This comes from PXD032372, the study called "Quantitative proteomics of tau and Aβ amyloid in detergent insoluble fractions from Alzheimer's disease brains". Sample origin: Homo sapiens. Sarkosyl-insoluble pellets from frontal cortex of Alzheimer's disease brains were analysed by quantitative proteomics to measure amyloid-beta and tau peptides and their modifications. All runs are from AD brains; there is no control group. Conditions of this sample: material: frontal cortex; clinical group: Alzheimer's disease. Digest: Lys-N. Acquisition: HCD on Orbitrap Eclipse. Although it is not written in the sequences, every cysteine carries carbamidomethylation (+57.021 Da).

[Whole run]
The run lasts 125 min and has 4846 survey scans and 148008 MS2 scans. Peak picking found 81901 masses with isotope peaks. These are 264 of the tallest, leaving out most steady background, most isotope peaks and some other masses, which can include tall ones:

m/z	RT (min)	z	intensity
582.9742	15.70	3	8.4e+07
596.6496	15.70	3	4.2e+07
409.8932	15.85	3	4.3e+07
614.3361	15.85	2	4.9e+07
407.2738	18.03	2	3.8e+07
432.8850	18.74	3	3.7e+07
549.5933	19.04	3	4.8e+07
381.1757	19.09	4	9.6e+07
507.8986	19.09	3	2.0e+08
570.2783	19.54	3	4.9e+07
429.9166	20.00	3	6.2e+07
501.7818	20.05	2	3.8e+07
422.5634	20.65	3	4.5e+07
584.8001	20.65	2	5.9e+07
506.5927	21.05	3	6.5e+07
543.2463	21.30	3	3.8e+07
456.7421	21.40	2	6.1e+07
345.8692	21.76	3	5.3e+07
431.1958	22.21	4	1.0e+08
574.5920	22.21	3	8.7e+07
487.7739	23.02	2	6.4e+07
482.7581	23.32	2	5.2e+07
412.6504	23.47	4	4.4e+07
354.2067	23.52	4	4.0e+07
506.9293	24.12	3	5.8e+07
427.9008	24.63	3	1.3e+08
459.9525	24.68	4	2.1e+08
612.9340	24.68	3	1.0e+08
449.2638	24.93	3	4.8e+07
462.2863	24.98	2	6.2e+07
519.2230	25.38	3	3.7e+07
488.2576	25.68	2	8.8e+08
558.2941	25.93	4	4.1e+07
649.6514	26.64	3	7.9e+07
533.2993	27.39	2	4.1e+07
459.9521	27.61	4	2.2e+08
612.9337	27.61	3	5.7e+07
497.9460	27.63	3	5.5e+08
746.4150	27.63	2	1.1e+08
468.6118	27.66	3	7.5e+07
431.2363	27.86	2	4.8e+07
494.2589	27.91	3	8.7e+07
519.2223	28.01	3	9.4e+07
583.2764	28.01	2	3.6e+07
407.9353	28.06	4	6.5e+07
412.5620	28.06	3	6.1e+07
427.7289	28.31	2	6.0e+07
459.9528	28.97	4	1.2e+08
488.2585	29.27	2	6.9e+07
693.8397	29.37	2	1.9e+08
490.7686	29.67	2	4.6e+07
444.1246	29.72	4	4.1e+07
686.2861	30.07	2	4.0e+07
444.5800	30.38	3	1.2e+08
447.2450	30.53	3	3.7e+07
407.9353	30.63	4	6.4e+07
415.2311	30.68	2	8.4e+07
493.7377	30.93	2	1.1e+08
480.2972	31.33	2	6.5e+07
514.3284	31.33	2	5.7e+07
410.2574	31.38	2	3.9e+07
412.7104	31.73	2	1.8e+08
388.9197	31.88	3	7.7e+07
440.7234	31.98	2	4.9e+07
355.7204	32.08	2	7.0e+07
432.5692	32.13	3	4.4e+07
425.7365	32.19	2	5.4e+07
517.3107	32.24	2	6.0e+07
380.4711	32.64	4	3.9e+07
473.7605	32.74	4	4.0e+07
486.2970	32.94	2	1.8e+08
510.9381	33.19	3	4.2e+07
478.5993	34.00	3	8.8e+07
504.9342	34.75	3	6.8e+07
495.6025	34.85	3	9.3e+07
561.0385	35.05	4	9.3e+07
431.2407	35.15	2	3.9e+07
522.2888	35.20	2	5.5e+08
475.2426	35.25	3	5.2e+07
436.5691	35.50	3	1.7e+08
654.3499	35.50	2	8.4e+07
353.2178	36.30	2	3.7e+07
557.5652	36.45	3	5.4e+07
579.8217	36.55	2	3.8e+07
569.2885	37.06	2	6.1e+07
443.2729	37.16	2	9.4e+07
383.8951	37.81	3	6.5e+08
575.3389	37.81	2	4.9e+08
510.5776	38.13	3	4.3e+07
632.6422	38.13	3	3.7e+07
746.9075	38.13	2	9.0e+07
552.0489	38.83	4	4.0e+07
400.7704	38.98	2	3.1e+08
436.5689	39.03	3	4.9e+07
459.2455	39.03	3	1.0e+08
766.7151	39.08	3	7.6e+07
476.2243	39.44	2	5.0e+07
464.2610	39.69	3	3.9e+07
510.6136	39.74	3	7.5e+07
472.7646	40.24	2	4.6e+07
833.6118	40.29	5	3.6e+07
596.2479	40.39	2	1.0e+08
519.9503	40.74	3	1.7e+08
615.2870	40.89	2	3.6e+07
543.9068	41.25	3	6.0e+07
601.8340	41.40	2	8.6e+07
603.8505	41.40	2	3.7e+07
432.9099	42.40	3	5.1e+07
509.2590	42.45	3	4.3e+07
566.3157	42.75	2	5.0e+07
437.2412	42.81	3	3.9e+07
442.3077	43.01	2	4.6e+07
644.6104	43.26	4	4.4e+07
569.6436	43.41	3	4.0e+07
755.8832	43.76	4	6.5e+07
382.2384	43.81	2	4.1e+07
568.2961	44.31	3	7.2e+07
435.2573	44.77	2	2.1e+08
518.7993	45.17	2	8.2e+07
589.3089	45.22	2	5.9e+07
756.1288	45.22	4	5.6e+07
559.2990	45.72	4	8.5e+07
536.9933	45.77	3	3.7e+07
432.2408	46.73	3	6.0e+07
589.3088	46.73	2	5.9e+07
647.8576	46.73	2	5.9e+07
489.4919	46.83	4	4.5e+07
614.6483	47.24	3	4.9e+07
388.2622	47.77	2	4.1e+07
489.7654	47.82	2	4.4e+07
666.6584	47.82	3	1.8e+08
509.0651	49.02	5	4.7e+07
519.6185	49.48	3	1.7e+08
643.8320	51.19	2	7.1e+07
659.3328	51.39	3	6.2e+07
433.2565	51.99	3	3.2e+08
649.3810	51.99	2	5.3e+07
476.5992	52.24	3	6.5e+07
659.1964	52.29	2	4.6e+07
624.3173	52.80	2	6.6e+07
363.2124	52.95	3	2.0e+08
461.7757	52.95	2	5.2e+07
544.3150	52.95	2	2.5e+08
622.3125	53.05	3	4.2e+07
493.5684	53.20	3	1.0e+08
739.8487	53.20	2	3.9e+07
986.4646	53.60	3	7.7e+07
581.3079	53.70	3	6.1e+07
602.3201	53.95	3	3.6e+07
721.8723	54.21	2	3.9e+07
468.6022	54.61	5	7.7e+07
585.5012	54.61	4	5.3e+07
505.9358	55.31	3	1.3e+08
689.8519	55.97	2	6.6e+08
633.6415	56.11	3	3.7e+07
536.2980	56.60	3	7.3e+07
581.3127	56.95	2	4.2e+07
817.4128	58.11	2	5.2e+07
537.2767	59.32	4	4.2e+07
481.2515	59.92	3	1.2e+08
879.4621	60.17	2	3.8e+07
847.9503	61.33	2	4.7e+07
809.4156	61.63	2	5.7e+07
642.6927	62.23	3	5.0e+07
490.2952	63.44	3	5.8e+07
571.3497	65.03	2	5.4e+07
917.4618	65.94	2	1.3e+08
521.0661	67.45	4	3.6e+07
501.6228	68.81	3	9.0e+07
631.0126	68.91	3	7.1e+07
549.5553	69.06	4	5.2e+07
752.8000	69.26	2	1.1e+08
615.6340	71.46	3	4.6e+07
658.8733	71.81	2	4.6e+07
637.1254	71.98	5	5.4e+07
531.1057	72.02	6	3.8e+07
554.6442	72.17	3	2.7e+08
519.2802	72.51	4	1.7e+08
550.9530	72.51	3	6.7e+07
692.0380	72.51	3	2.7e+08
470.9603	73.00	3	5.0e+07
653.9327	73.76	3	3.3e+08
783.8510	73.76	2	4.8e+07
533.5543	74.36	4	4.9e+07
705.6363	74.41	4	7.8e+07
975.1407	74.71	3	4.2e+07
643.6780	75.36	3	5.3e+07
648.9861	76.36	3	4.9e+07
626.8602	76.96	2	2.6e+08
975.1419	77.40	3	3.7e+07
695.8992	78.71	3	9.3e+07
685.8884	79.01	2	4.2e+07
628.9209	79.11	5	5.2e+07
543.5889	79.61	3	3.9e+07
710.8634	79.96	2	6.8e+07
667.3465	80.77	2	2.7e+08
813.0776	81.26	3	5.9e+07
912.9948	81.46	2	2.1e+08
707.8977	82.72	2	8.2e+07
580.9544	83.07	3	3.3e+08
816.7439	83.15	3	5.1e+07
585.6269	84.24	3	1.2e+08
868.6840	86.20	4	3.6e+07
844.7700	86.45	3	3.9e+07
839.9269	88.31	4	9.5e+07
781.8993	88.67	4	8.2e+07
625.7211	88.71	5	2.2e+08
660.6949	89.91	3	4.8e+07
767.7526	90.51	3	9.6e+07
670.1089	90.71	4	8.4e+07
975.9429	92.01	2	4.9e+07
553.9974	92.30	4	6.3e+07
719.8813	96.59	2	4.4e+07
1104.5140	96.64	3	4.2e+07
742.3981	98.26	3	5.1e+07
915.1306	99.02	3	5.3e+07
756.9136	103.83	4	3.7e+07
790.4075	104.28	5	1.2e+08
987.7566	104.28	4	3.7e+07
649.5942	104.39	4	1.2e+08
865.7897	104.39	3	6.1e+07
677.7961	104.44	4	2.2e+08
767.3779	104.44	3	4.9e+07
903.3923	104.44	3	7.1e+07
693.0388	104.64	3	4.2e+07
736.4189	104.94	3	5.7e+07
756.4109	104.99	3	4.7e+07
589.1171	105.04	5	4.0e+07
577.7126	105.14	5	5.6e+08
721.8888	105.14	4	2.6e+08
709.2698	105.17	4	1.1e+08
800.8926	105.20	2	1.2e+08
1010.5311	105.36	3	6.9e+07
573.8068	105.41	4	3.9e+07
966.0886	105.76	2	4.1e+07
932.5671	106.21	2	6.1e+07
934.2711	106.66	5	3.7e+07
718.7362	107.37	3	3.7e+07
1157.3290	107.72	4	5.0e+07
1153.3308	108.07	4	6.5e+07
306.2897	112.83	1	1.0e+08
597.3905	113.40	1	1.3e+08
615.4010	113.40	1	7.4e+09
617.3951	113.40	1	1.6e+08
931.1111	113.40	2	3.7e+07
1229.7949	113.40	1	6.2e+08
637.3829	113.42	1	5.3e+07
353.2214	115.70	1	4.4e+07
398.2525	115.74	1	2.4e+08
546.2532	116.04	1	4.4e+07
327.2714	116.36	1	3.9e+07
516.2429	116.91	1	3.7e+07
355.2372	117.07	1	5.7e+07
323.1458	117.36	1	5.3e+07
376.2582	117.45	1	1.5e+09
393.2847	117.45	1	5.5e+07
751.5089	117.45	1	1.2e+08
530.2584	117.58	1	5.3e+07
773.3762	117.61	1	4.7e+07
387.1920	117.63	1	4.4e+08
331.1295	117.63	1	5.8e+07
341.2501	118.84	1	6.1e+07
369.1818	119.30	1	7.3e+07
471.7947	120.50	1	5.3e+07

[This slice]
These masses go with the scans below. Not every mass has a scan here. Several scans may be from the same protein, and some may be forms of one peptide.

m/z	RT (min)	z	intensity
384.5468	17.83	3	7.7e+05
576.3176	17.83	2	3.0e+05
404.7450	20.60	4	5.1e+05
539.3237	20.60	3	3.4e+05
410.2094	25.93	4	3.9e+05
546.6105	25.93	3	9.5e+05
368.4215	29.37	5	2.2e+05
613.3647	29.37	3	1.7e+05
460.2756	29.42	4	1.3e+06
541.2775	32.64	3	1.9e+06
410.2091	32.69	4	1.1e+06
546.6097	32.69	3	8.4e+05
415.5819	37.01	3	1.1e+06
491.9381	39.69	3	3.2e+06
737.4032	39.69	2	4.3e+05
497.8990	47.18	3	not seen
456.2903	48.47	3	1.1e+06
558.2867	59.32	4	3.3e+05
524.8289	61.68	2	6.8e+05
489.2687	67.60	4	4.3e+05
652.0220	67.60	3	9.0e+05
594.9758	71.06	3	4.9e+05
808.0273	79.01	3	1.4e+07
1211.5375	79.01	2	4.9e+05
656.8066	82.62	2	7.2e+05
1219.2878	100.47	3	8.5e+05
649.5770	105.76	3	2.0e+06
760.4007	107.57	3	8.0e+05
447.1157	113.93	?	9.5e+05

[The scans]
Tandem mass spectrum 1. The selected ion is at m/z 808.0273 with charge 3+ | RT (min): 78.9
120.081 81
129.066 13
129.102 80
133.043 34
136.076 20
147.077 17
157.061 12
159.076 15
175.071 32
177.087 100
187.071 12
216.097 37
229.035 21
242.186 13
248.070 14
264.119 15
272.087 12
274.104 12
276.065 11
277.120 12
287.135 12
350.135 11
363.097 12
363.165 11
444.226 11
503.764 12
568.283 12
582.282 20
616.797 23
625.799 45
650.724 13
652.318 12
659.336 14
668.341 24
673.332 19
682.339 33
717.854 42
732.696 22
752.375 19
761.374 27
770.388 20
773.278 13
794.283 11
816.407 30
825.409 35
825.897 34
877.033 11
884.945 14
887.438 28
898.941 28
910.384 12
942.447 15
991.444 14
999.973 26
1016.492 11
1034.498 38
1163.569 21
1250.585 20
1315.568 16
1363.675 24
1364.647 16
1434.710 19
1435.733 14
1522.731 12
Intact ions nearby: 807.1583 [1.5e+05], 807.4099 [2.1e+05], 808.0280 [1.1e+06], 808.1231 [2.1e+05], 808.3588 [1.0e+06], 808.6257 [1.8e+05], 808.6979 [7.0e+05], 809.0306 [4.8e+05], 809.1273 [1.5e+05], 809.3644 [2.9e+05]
Ranking:
#1 KIKSGEEDFESLASQFSDCSSA - 0.99
From: Peptidyl-prolyl cis-trans isomerase NIMA-interacting 1 (PIN1, Q13526)
Assigned peaks: [(177.087, "y2"), (120.081, "imm F"), (625.799, "b11 2+"), (717.854, "b13 2+"), (216.097, "int. SQ"), (825.409, "b15 2+"), (133.043, "imm C(cam)"), (682.339, "b12 2+"), (175.071, "int. SS"), (816.407, "b15-H2O 2+"), (898.941, "b16 2+"), (887.438, "b8"), (761.374, "b14 2+"), (999.973, "b18 2+"), (1363.675, "b12"), (616.797, "b11-H2O 2+"), (1163.569, "b10"), (582.282, "b10 2+"), (1250.585, "b11"), (1434.710, "b13"), (752.375, "b14-H2O 2+"), (673.332, "b12-H2O 2+"), (147.077, "int. SS-CO"), (159.076, "y2-H2O"), (942.447, "b17 2+"), (264.119, "y3"), (991.444, "b18-NH3 2+"), (248.070, "int. CS"), (242.186, "b2"), (773.278, "y7"), (277.120, "int. FE"), (363.097, "int. SDC"), (157.061, "int. SS-H2O"), (274.104, "int. SGE"), (287.135, "int. ASQ"), (187.071, "int. GE"), (1016.492, "b9-H2O"), (444.226, "b8 2+"), (350.135, "int. FSD"), (276.065, "int. DC"), (363.165, "int. SQF")]

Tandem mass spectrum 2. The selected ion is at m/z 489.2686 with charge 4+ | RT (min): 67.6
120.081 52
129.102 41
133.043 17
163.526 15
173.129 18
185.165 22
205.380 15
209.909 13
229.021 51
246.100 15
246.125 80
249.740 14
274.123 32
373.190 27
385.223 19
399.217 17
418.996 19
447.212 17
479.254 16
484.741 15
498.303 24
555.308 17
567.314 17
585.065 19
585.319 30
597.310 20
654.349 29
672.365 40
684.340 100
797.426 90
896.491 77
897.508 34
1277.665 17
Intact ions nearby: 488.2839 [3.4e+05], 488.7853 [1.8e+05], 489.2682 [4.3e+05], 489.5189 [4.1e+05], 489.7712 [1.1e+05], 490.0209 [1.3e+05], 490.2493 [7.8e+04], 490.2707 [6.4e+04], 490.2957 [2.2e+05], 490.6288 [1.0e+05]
Ranking:
#1 KAGAGLSSLCLVLSTRPHS - 0.90
From: Putative hydrolase DDAH2 (DDAH2, O95865)
Assigned peaks: [(684.340, "y6"), (797.426, "y7"), (246.125, "int. LC-CO"), (896.491, "y8"), (120.081, "b3-H2O 2+"), (672.365, "b8"), (274.123, "int. LC"), (654.349, "b8-H2O"), (373.190, "int. CLV"), (498.303, "b6"), (597.310, "y5"), (385.223, "b5"), (133.043, "imm C(cam)"), (399.217, "y7 2+")]

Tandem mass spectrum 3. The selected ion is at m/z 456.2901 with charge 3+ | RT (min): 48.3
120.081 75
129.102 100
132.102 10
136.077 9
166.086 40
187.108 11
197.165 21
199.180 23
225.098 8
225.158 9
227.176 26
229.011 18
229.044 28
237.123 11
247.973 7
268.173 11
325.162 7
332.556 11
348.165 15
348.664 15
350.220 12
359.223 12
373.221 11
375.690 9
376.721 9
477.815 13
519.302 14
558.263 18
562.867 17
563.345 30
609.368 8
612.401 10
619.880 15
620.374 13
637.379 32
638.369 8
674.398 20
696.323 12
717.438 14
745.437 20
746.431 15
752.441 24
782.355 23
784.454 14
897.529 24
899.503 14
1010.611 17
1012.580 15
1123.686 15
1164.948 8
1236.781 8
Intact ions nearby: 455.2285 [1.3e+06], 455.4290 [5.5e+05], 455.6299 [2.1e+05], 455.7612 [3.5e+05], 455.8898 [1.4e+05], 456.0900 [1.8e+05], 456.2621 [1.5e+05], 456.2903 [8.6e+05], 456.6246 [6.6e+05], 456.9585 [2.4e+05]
Ranking:
#1 KLILFPRKPSAP - 0.99
From: Large ribosomal subunit protein eL13 (RPL13, P26373)
Assigned peaks: [(120.081, "imm F"), (637.379, "y6-H2O"), (563.345, "y10 2+"), (752.441, "y7"), (619.880, "y11 2+"), (1012.580, "y9"), (899.503, "y8"), (187.108, "y2"), (225.158, "b2-NH3"), (376.721, "y7 2+"), (638.369, "y6-NH3")]

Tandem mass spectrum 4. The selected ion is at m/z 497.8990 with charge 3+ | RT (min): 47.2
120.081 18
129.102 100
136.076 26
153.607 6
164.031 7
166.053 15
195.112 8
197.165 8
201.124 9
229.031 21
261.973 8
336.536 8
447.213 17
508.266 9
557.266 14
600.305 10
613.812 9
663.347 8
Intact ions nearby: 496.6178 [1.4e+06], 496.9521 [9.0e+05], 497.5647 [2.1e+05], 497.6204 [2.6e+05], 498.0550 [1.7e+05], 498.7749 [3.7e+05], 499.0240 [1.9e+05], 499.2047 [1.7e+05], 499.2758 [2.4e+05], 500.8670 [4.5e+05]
Ranking:
#1 KWGPWNAWSLCS - 0.60
#2 another sequence or form - 0.40
From: Adhesion G protein-coupled receptor B2 (ADGRB2, O60241), if the peptide is right
Assigned peaks: [(557.266, "b9 2+"), (613.812, "b10 2+")]

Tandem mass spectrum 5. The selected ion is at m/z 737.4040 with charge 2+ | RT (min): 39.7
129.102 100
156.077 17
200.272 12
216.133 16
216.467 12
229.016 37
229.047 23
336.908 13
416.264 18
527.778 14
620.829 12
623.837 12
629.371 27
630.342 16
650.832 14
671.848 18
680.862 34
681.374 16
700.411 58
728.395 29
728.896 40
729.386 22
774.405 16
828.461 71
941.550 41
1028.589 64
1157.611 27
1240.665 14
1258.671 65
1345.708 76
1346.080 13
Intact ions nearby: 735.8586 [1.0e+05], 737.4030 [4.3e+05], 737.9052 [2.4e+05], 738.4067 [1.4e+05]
Ranking:
#1 KSTESLQANVQRL - 0.99
From: Large ribosomal subunit protein eL13 (RPL13, P26373)
Assigned peaks: [(1345.708, "y12"), (828.461, "y7"), (1258.671, "y11"), (1028.589, "y9"), (700.411, "y6"), (941.550, "y8"), (728.896, "p-NH3 2+"), (728.395, "p-H2O 2+"), (1157.611, "y10"), (629.371, "y5"), (671.848, "b12 2+"), (416.264, "y3"), (774.405, "b7"), (216.133, "b2"), (1240.665, "y11-H2O"), (620.829, "y11-H2O 2+")]

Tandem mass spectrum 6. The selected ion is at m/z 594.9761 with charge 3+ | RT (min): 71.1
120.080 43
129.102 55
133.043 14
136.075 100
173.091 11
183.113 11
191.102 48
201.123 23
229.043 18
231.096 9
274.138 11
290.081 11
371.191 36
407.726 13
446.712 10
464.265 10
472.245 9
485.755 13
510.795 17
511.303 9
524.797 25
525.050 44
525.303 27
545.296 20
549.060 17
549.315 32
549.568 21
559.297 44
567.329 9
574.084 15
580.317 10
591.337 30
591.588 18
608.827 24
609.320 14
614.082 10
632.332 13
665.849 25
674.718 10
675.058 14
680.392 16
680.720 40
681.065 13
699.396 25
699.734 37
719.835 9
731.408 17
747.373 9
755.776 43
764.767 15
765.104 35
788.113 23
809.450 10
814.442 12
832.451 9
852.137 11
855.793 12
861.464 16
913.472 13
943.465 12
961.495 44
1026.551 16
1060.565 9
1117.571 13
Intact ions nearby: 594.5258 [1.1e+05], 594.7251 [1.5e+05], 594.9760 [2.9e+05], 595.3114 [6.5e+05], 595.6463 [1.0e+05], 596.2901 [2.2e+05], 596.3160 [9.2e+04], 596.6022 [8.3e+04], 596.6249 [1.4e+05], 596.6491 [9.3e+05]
Ranking:
#1 KVAGHSLGYGFVNYVTA - 0.99
From: ELAV-like protein 1 (ELAVL1, Q15717)
Assigned peaks: [(136.075, "imm Y"), (191.102, "y2"), (559.297, "b11 2+"), (120.080, "imm F"), (665.849, "b13 2+"), (608.827, "b12 2+"), (1117.571, "b11"), (913.472, "b9"), (485.755, "b10 2+"), (173.091, "y2-H2O"), (580.317, "b6"), (747.373, "b14 2+")]

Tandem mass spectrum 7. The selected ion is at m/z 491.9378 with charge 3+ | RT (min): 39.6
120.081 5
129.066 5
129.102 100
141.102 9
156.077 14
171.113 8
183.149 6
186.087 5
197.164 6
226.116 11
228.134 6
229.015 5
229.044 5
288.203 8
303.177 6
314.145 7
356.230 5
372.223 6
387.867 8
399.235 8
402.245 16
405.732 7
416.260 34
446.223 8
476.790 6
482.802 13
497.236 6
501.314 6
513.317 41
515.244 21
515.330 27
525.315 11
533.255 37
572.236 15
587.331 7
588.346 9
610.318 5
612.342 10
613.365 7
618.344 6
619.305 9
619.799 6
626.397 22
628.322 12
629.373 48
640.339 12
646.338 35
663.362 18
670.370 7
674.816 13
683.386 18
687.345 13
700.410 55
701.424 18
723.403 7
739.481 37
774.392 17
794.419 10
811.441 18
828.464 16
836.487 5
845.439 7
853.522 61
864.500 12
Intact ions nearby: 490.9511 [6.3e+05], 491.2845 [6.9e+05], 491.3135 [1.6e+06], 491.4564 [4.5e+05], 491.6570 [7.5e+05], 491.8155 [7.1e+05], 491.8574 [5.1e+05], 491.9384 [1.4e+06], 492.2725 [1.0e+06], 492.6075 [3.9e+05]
The same neutral mass as scan 5, in a different charge state and at about the same time. The peaks in common include that scan's b7, y3, y5, y6 and y7.
Ranking:
#1 KSTESLQANVQRL - 0.99
From: Large ribosomal subunit protein eL13 (RPL13, P26373)
Assigned peaks: [(700.410, "y6"), (629.373, "y5"), (533.255, "b5"), (646.338, "b6"), (416.260, "y3"), (515.330, "y4"), (515.244, "b5-H2O"), (683.386, "y6-NH3"), (811.441, "y7-NH3"), (774.392, "b7"), (828.464, "y7"), (628.322, "b6-H2O"), (612.342, "y5-NH3"), (288.203, "y2"), (446.223, "b4"), (399.235, "y3-NH3"), (845.439, "b8"), (314.145, "int. QAN"), (618.344, "a6")]

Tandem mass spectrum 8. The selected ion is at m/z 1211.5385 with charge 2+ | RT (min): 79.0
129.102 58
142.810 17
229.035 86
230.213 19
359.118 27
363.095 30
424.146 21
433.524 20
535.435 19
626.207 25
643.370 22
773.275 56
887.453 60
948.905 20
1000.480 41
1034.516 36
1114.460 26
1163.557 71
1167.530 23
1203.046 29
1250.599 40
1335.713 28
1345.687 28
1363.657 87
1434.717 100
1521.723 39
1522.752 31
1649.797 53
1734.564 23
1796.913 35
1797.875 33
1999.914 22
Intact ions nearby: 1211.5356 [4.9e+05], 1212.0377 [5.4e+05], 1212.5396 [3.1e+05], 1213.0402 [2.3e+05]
Same neutral mass as scan 1, in a different charge state and at about the same time. Shared peaks include that scan's b8, b10, b11, b12, b13 and y7.
Ranking:
#1 KIKSGEEDFESLASQFSDCSSA - 0.99
From: Peptidyl-prolyl cis-trans isomerase NIMA-interacting 1 (PIN1, Q13526)
Assigned peaks: [(1434.717, "b13"), (1363.657, "b12"), (1163.557, "b10"), (887.453, "b8"), (773.275, "y7"), (1649.797, "b15"), (1250.599, "b11"), (1521.723, "b14"), (1034.516, "b9"), (363.095, "int. SDC"), (1203.046, "p-NH3 2+"), (1345.687, "b12-H2O"), (626.207, "y6"), (643.370, "b6"), (424.146, "y4")]

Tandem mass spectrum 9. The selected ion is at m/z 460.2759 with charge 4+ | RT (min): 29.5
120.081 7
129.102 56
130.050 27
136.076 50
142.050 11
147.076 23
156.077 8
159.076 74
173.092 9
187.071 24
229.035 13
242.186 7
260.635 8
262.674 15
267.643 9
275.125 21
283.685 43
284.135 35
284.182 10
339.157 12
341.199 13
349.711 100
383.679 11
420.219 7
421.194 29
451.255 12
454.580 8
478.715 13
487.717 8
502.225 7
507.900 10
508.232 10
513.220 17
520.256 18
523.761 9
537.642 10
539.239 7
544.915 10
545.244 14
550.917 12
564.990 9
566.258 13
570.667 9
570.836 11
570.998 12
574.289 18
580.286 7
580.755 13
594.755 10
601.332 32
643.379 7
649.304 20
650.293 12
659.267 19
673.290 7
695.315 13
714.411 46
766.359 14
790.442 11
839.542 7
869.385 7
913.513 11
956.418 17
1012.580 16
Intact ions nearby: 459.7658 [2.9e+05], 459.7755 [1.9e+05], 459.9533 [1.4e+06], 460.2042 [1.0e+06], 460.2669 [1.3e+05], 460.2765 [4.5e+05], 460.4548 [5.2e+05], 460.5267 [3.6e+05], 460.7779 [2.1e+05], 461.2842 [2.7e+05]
Ranking:
#1 KVARTIGISVDPRRRN - 0.85
#2 another sequence or form - 0.15
From: Large ribosomal subunit protein eL13 (RPL13, P26373)
Assigned peaks: [(349.711, "y5 2+"), (341.199, "y5-NH3 2+"), (570.998, "y15 3+ iso1"), (570.836, "b11 2+"), (537.642, "y14 3+"), (570.667, "y15 3+"), (839.542, "b8")]

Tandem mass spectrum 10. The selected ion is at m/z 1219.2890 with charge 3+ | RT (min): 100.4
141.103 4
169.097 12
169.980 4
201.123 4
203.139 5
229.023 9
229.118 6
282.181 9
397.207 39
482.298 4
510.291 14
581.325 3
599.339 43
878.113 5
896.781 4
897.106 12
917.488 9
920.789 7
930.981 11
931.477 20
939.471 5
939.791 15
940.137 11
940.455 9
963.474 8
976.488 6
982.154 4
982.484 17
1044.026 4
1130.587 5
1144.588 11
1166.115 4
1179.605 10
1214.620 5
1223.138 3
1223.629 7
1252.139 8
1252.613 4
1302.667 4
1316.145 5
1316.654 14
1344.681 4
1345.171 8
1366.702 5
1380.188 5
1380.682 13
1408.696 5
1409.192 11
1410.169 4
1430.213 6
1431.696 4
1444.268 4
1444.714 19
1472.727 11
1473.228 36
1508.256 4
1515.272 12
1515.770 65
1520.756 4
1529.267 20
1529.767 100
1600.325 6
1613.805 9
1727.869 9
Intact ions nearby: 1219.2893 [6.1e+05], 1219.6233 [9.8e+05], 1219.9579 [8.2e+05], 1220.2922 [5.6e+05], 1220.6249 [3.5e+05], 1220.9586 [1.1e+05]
Ranking:
#1 [+42.0106]-GTPGEGLGRCSHALIRGVPESLASGEGAGAGLPALDLA - 0.90
From: Putative hydrolase DDAH2 (DDAH2, O95865)
Assigned peaks: [(599.339, "y6"), (1473.228, "b31 2+ iso1"), (931.477, "b18 2+ iso1"), (1529.267, "b32 2+"), (1316.654, "b26 2+ iso1"), (1380.682, "b28 2+ iso1"), (930.981, "b18 2+"), (1472.727, "b31 2+"), (1409.192, "b29 2+ iso1"), (1179.605, "b23 2+"), (1316.145, "b26 2+"), (1380.188, "b28 2+"), (203.139, "y2"), (1214.620, "b24-NH3 2+"), (1408.696, "b29 2+"), (1344.681, "b27 2+"), (1044.026, "b20 2+"), (1520.756, "b32-NH3 2+"), (1223.138, "b24 2+"), (581.325, "y6-H2O")]

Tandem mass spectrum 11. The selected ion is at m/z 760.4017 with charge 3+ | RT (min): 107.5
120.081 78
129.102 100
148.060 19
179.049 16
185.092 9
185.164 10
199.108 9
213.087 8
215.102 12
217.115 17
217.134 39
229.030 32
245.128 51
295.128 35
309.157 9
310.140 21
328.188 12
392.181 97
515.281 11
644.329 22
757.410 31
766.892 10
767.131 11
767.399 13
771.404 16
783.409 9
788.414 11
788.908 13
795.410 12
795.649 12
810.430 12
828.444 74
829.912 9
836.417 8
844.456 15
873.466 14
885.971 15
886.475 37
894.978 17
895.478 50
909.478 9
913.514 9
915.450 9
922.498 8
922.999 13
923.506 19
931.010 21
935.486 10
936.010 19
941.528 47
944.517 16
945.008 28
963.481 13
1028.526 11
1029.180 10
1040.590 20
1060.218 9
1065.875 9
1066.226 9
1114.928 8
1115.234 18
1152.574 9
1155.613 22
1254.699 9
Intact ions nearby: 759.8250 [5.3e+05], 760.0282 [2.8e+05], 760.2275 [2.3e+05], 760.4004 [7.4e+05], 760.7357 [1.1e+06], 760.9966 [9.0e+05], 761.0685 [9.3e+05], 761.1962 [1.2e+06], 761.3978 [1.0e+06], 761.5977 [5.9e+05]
Ranking:
#1 KLCWFLDEAAARLLTVPFE - 0.90
From: 6-phosphogluconolactonase (PGLS, O95336)
Assigned peaks: [(392.181, "y3"), (120.081, "imm F"), (886.475, "b15-NH3 2+"), (295.128, "y2"), (148.060, "y1"), (936.010, "b16-NH3 2+"), (894.978, "b15 2+"), (944.517, "b16 2+"), (885.971, "b15-H2O 2+"), (844.456, "b14 2+"), (963.481, "b7"), (935.486, "a7")]
Probable co-eluting peptide: KSLADELALVDVLEDKLKGEM[+15.9949]MDLQHGSLFLQTP, 5+, precursor 760.80. Ions: b5 515.281, b6 644.329, b7 757.410, b8 828.444, b9 941.528, b12 1254.699

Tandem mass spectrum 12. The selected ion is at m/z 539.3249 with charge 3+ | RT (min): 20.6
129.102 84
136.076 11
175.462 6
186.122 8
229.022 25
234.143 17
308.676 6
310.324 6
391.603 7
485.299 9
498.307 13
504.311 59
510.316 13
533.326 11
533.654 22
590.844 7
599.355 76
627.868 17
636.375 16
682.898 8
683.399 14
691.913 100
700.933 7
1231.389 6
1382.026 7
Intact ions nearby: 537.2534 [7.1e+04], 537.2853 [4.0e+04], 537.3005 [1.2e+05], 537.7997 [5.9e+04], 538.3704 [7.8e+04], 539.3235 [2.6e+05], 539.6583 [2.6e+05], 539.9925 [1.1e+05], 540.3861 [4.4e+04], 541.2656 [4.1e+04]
Ranking:
#1 KRRTVSLQIDGKKS - 0.90
From: GTP-binding protein Di-Ras2 (DIRAS2, Q96HU8)
Assigned peaks: [(691.913, "b12 2+"), (599.355, "b10 2+"), (533.654, "p-NH3 3+"), (627.868, "b11 2+"), (234.143, "y2"), (683.399, "b12-NH3 2+"), (533.326, "p-H2O 3+"), (485.299, "b8 2+"), (186.122, "int. GK"), (590.844, "b10-NH3 2+")]

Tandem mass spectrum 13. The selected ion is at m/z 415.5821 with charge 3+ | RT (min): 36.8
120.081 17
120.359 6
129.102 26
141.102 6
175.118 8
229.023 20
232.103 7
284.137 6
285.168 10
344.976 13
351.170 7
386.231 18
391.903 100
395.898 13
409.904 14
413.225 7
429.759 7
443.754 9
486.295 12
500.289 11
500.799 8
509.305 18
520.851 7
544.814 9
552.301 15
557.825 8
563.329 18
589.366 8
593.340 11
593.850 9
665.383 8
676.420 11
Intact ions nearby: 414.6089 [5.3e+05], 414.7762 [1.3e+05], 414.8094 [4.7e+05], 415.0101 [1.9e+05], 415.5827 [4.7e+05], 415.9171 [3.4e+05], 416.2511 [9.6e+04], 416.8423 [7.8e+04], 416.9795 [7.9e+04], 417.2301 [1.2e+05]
Ranking:
#1 RANARLFGIRA - 0.99
From: Large ribosomal subunit protein eL13 (RPL13, P26373)
Assigned peaks: [(509.305, "y9 2+"), (563.329, "y5"), (120.081, "imm F"), (552.301, "b5-NH3"), (409.904, "p-NH3 3+"), (676.420, "y6"), (500.289, "b9 2+"), (285.168, "b5 2+"), (544.814, "y10 2+"), (443.754, "b8 2+"), (665.383, "b6-NH3"), (413.225, "b4")]

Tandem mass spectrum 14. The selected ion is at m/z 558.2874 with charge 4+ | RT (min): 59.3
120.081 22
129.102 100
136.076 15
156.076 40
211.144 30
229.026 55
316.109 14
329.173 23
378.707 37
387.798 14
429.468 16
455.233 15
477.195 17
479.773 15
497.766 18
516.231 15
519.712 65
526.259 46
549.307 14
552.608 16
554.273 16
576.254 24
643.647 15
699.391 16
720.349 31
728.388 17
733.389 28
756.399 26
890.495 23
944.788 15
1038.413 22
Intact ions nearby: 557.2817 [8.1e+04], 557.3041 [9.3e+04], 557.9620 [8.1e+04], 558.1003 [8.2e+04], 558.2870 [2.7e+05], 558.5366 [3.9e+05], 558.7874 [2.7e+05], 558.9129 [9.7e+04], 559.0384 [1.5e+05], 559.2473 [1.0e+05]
Ranking:
#1 KELFTHPLILPCQHSICH - 0.90
From: E3 ubiquitin-protein ligase TRIM36 (TRIM36, Q9NQ86)
Assigned peaks: [(519.712, "y8 2+"), (526.259, "y17 4+"), (156.076, "y1"), (378.707, "b6 2+"), (756.399, "b6"), (576.254, "y9 2+"), (1038.413, "y8"), (120.081, "imm F"), (516.231, "y4"), (316.109, "y2")]

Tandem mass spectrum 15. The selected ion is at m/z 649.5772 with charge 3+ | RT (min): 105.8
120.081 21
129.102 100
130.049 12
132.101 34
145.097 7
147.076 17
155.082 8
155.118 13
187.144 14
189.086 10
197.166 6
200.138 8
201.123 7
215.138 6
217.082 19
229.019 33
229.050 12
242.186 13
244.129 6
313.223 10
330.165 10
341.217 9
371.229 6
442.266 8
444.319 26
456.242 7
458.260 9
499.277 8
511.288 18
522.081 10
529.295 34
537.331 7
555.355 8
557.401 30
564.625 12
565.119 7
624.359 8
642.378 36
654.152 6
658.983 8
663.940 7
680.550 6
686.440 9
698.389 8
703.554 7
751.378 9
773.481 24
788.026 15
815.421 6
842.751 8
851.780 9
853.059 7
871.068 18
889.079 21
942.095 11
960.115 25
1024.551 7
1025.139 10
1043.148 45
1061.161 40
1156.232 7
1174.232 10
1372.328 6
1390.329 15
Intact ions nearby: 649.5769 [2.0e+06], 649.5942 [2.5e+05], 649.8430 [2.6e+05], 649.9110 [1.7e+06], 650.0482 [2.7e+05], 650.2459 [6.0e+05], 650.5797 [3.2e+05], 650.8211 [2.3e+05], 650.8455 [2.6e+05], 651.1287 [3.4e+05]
Ranking: unidentified

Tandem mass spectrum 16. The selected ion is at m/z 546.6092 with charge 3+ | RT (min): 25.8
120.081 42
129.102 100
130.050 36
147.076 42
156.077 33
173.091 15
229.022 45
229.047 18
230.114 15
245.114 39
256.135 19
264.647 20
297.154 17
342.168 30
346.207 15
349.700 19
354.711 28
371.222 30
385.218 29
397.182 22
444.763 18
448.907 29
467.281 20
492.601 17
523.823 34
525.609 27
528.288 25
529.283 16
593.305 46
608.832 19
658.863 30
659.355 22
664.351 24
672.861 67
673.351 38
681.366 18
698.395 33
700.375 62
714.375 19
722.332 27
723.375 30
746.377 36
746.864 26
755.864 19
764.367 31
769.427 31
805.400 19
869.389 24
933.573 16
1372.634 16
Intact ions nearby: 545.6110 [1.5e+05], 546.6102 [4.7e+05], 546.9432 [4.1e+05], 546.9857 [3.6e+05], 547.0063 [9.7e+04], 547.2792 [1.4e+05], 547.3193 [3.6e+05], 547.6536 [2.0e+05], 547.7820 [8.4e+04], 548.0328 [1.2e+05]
Ranking:
#1 KARGDLGAFSRGQM[+15.9949]Q - 0.99
From: Peptidyl-prolyl cis-trans isomerase NIMA-interacting 1 (PIN1, Q13526)
Assigned peaks: [(672.861, "b13 2+"), (147.076, "y1"), (120.081, "imm F"), (746.377, "b14 2+"), (130.050, "y1-NH3"), (698.395, "b7"), (769.427, "b8"), (385.218, "b8 2+"), (722.332, "y6"), (528.288, "b5"), (664.351, "b13-NH3 2+"), (869.389, "y7"), (264.647, "b5 2+"), (256.135, "b5-NH3 2+"), (608.832, "b12 2+"), (349.700, "b7 2+"), (681.366, "b7-NH3"), (230.114, "y2-CH4SO")]

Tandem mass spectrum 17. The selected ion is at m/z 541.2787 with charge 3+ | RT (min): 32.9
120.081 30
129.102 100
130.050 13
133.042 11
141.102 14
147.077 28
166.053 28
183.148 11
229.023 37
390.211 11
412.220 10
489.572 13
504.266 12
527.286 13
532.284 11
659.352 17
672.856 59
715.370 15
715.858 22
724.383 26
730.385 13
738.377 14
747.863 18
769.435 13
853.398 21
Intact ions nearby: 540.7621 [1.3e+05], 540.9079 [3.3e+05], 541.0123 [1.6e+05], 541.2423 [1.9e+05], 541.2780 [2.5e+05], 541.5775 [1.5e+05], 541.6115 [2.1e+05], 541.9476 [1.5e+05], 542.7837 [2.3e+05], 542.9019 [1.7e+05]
Relative to scan 16, this peptide measures about 15.99 Da lighter. Recurring here: scan 16's b8, b13 2+ and y1. Shifted by that mass, divided by the ion's charge: that scan's b14 2+ to 738.377, y7 to 853.398.
Ranking:
#1 KARGDLGAFSRGQMQ - 0.60
#2 another sequence or form - 0.40
From: Peptidyl-prolyl cis-trans isomerase NIMA-interacting 1 (PIN1, Q13526), if the peptide is right
Assigned peaks: [(672.856, "b13 2+"), (120.081, "imm F"), (147.077, "y1"), (853.398, "y7"), (738.377, "b14 2+"), (769.435, "b8"), (130.050, "y1-NH3")]

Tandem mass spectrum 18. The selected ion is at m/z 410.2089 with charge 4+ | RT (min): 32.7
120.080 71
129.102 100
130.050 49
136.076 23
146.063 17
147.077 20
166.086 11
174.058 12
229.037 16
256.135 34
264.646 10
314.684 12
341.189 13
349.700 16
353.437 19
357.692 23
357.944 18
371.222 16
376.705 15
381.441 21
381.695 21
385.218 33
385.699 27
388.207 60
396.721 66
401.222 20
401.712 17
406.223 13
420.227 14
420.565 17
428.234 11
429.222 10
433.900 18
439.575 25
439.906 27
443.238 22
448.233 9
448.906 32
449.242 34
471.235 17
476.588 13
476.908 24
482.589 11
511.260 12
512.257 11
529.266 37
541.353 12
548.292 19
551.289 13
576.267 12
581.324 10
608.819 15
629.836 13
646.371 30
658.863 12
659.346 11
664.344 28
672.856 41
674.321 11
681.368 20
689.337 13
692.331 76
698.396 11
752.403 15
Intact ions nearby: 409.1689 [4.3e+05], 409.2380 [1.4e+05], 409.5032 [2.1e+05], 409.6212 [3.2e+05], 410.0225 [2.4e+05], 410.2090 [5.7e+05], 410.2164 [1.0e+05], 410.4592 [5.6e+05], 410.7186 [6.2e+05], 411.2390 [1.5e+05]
Same neutral mass as scan 16, in a different charge state, but 7 min later. The peaks in common include that scan's b5 2+, b7, b7 2+, b8 2+, b13 2+ and y1.
Ranking:
#1 KARGDLGAFSRGQM[+15.9949]Q - 0.90
From: Peptidyl-prolyl cis-trans isomerase NIMA-interacting 1 (PIN1, Q13526)
Assigned peaks: [(120.080, "imm F"), (130.050, "y1-NH3"), (672.856, "b13 2+"), (256.135, "b5-NH3 2+"), (449.242, "b13 3+ iso1"), (385.218, "b8 2+"), (448.906, "b13 3+"), (664.344, "b13-NH3 2+"), (681.368, "b7-NH3"), (147.077, "y1"), (349.700, "b7 2+"), (752.403, "b8-NH3"), (376.705, "b8-NH3 2+"), (406.223, "b12 3+"), (341.189, "b7-NH3 2+"), (511.260, "b5-NH3"), (698.396, "b7"), (429.222, "int. SRGQ"), (264.646, "b5 2+")]

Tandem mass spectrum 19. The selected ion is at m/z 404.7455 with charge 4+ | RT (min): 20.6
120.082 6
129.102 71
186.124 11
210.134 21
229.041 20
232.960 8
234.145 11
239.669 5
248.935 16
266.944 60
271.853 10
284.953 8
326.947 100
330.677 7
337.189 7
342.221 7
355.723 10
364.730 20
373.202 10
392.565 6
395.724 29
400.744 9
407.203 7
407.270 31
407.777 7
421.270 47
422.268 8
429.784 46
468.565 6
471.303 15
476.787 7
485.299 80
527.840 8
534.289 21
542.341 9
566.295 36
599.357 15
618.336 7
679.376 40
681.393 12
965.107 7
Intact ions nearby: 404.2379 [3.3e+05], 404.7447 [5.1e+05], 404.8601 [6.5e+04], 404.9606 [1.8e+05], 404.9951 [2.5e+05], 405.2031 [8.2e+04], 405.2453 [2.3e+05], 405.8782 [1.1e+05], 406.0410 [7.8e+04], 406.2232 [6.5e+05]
Same neutral mass as scan 12, at another charge and at about the same time. The peaks in common include that scan's b8 2+, b10 2+ and y2.
Ranking:
#1 KRRTVSLQIDGKKS - 0.99
From: GTP-binding protein Di-Ras2 (DIRAS2, Q96HU8)
Assigned peaks: [(485.299, "b8 2+"), (421.270, "b7 2+"), (210.134, "y4 2+"), (534.289, "y5"), (364.730, "b6 2+"), (599.357, "b10 2+"), (234.145, "y2"), (355.723, "b6-H2O 2+"), (476.787, "b8-NH3 2+"), (392.565, "y11 3+")]

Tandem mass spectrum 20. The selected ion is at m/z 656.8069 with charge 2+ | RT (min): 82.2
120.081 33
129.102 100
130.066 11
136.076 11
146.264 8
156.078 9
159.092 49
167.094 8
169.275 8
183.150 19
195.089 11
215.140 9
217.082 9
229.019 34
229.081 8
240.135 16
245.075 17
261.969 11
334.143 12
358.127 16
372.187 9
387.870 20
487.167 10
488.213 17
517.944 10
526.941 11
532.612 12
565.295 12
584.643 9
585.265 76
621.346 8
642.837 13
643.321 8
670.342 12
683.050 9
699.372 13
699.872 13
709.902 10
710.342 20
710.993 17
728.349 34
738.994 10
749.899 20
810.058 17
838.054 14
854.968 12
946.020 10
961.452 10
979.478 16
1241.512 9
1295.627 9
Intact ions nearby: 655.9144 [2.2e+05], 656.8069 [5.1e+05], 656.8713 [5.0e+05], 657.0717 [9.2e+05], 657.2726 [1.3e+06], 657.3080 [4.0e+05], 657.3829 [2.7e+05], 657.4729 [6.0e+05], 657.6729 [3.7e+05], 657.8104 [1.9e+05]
Ranking:
#1 [+42.0106]-ADEEKLPPGWE - 0.99
From: Peptidyl-prolyl cis-trans isomerase NIMA-interacting 1 (PIN1, Q13526) (or a close relative)
Assigned peaks: [(585.265, "y5"), (159.092, "imm W"), (728.349, "b6"), (710.342, "b6-H2O"), (488.213, "y4"), (979.478, "b9"), (358.127, "b3"), (334.143, "y2"), (487.167, "b4"), (961.452, "b9-H2O"), (229.081, "b2")]

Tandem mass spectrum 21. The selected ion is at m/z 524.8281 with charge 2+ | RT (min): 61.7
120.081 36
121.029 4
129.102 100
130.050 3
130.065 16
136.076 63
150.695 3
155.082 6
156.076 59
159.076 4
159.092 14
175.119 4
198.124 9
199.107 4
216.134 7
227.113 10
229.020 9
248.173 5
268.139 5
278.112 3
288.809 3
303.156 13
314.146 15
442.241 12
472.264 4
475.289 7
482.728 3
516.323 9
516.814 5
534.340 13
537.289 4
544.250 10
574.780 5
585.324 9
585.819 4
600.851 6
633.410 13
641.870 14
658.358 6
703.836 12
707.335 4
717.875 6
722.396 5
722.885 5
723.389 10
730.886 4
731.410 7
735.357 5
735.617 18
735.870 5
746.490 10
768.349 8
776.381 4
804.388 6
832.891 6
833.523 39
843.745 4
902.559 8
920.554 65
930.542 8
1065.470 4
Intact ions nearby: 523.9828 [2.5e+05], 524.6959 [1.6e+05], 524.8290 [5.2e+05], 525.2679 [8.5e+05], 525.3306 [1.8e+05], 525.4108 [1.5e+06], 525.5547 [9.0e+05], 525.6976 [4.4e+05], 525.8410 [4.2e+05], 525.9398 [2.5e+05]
Ranking:
#1 KSSLVLRFV - 0.99
From: GTP-binding protein Di-Ras2 (DIRAS2, Q96HU8) (or a close relative)
Assigned peaks: [(920.554, "y8"), (833.523, "y7"), (120.081, "imm F"), (633.410, "y5"), (534.340, "y4"), (746.490, "y6"), (198.124, "b2-H2O"), (216.134, "b2"), (199.107, "b2-NH3")]

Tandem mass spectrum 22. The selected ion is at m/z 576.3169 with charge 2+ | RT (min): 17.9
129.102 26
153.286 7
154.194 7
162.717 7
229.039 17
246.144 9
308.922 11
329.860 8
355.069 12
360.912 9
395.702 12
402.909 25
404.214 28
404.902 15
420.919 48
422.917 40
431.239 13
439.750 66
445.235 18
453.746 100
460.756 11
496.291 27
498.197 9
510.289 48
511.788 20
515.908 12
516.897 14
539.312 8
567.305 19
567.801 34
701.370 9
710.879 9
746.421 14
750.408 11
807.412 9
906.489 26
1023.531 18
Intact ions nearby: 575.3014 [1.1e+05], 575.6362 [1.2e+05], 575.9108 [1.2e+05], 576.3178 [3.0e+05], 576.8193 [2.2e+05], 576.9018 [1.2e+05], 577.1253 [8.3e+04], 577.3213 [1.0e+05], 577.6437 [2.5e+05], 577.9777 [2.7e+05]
Ranking:
#1 KAQREHGVLGG - 0.95
From: Putative hydrolase DDAH2 (DDAH2, O95865)
Assigned peaks: [(453.746, "b8 2+"), (510.289, "b9 2+"), (567.801, "p-NH3 2+"), (404.214, "b7 2+"), (906.489, "b8"), (567.305, "p-H2O 2+"), (1023.531, "y10"), (445.235, "b8-NH3 2+"), (395.702, "b7-NH3 2+"), (246.144, "y3")]

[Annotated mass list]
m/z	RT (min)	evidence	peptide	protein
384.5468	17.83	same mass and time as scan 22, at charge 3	KAQREHGVLGG	DDAH2
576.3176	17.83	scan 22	KAQREHGVLGG	DDAH2
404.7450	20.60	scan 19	KRRTVSLQIDGKKS	DIRAS2
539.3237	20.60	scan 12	KRRTVSLQIDGKKS	DIRAS2
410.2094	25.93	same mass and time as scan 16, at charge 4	KARGDLGAFSRGQM[+15.9949]Q	PIN1
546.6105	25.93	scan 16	KARGDLGAFSRGQM[+15.9949]Q	PIN1
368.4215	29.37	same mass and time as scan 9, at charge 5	KVARTIGISVDPRRRN	RPL13
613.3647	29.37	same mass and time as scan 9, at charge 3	KVARTIGISVDPRRRN	RPL13
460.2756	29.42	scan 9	KVARTIGISVDPRRRN	RPL13
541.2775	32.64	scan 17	KARGDLGAFSRGQMQ (uncertain)	PIN1, if the peptide is right
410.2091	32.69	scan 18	KARGDLGAFSRGQM[+15.9949]Q	PIN1
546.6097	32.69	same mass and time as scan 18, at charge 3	KARGDLGAFSRGQM[+15.9949]Q	PIN1
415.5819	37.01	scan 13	RANARLFGIRA	RPL13
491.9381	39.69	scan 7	KSTESLQANVQRL	RPL13
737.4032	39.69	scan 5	KSTESLQANVQRL	RPL13
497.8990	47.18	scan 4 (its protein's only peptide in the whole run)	KWGPWNAWSLCS (uncertain)	ADGRB2, if the peptide is right (rests on one peptide)
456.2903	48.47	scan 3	KLILFPRKPSAP	RPL13
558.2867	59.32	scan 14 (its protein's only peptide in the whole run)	KELFTHPLILPCQHSICH	TRIM36 (rests on one peptide)
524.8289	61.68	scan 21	KSSLVLRFV	DIRAS2 (or a close relative)
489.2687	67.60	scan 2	KAGAGLSSLCLVLSTRPHS	DDAH2
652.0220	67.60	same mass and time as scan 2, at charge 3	KAGAGLSSLCLVLSTRPHS	DDAH2
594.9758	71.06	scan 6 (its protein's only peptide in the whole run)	KVAGHSLGYGFVNYVTA	ELAVL1 (rests on one peptide)
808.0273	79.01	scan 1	KIKSGEEDFESLASQFSDCSSA	PIN1
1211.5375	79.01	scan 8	KIKSGEEDFESLASQFSDCSSA	PIN1
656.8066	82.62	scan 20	[+42.0106]-ADEEKLPPGWE	PIN1 (or a close relative)
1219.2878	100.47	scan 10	[+42.0106]-GTPGEGLGRCSHALIRGVPESLASGEGAGAGLPALDLA	DDAH2
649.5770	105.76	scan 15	no label	-
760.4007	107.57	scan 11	KLCWFLDEAAARLLTVPFE	PGLS
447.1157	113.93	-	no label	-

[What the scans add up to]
- Scans 1, 8, 16, 18 and 20: 3 peptides of Peptidyl-prolyl cis-trans isomerase NIMA-interacting 1 (PIN1, Q13526). These scans cover residues 2-12 and 95-131 of its 163 residues. 1 of the peptides could also come from a close relative. Scan 17 may belong here too.
- Scans 2, 10 and 22: 3 peptides of Putative hydrolase DDAH2 (DDAH2, O95865). These scans cover residues 2-50 and 267-285 of its 285 residues.
- Scans 3, 5, 7, 9 and 13: 4 peptides of Large ribosomal subunit protein eL13 (RPL13, P26373). These scans cover residues 89-117, 123-134 and 186-196 of its 211 residues.
- Scans 12, 19 and 21: 2 peptides of GTP-binding protein Di-Ras2 (DIRAS2, Q96HU8). These scans cover residues 20-28 and 170-183 of its 199 residues. 1 of the peptides could also come from a close relative.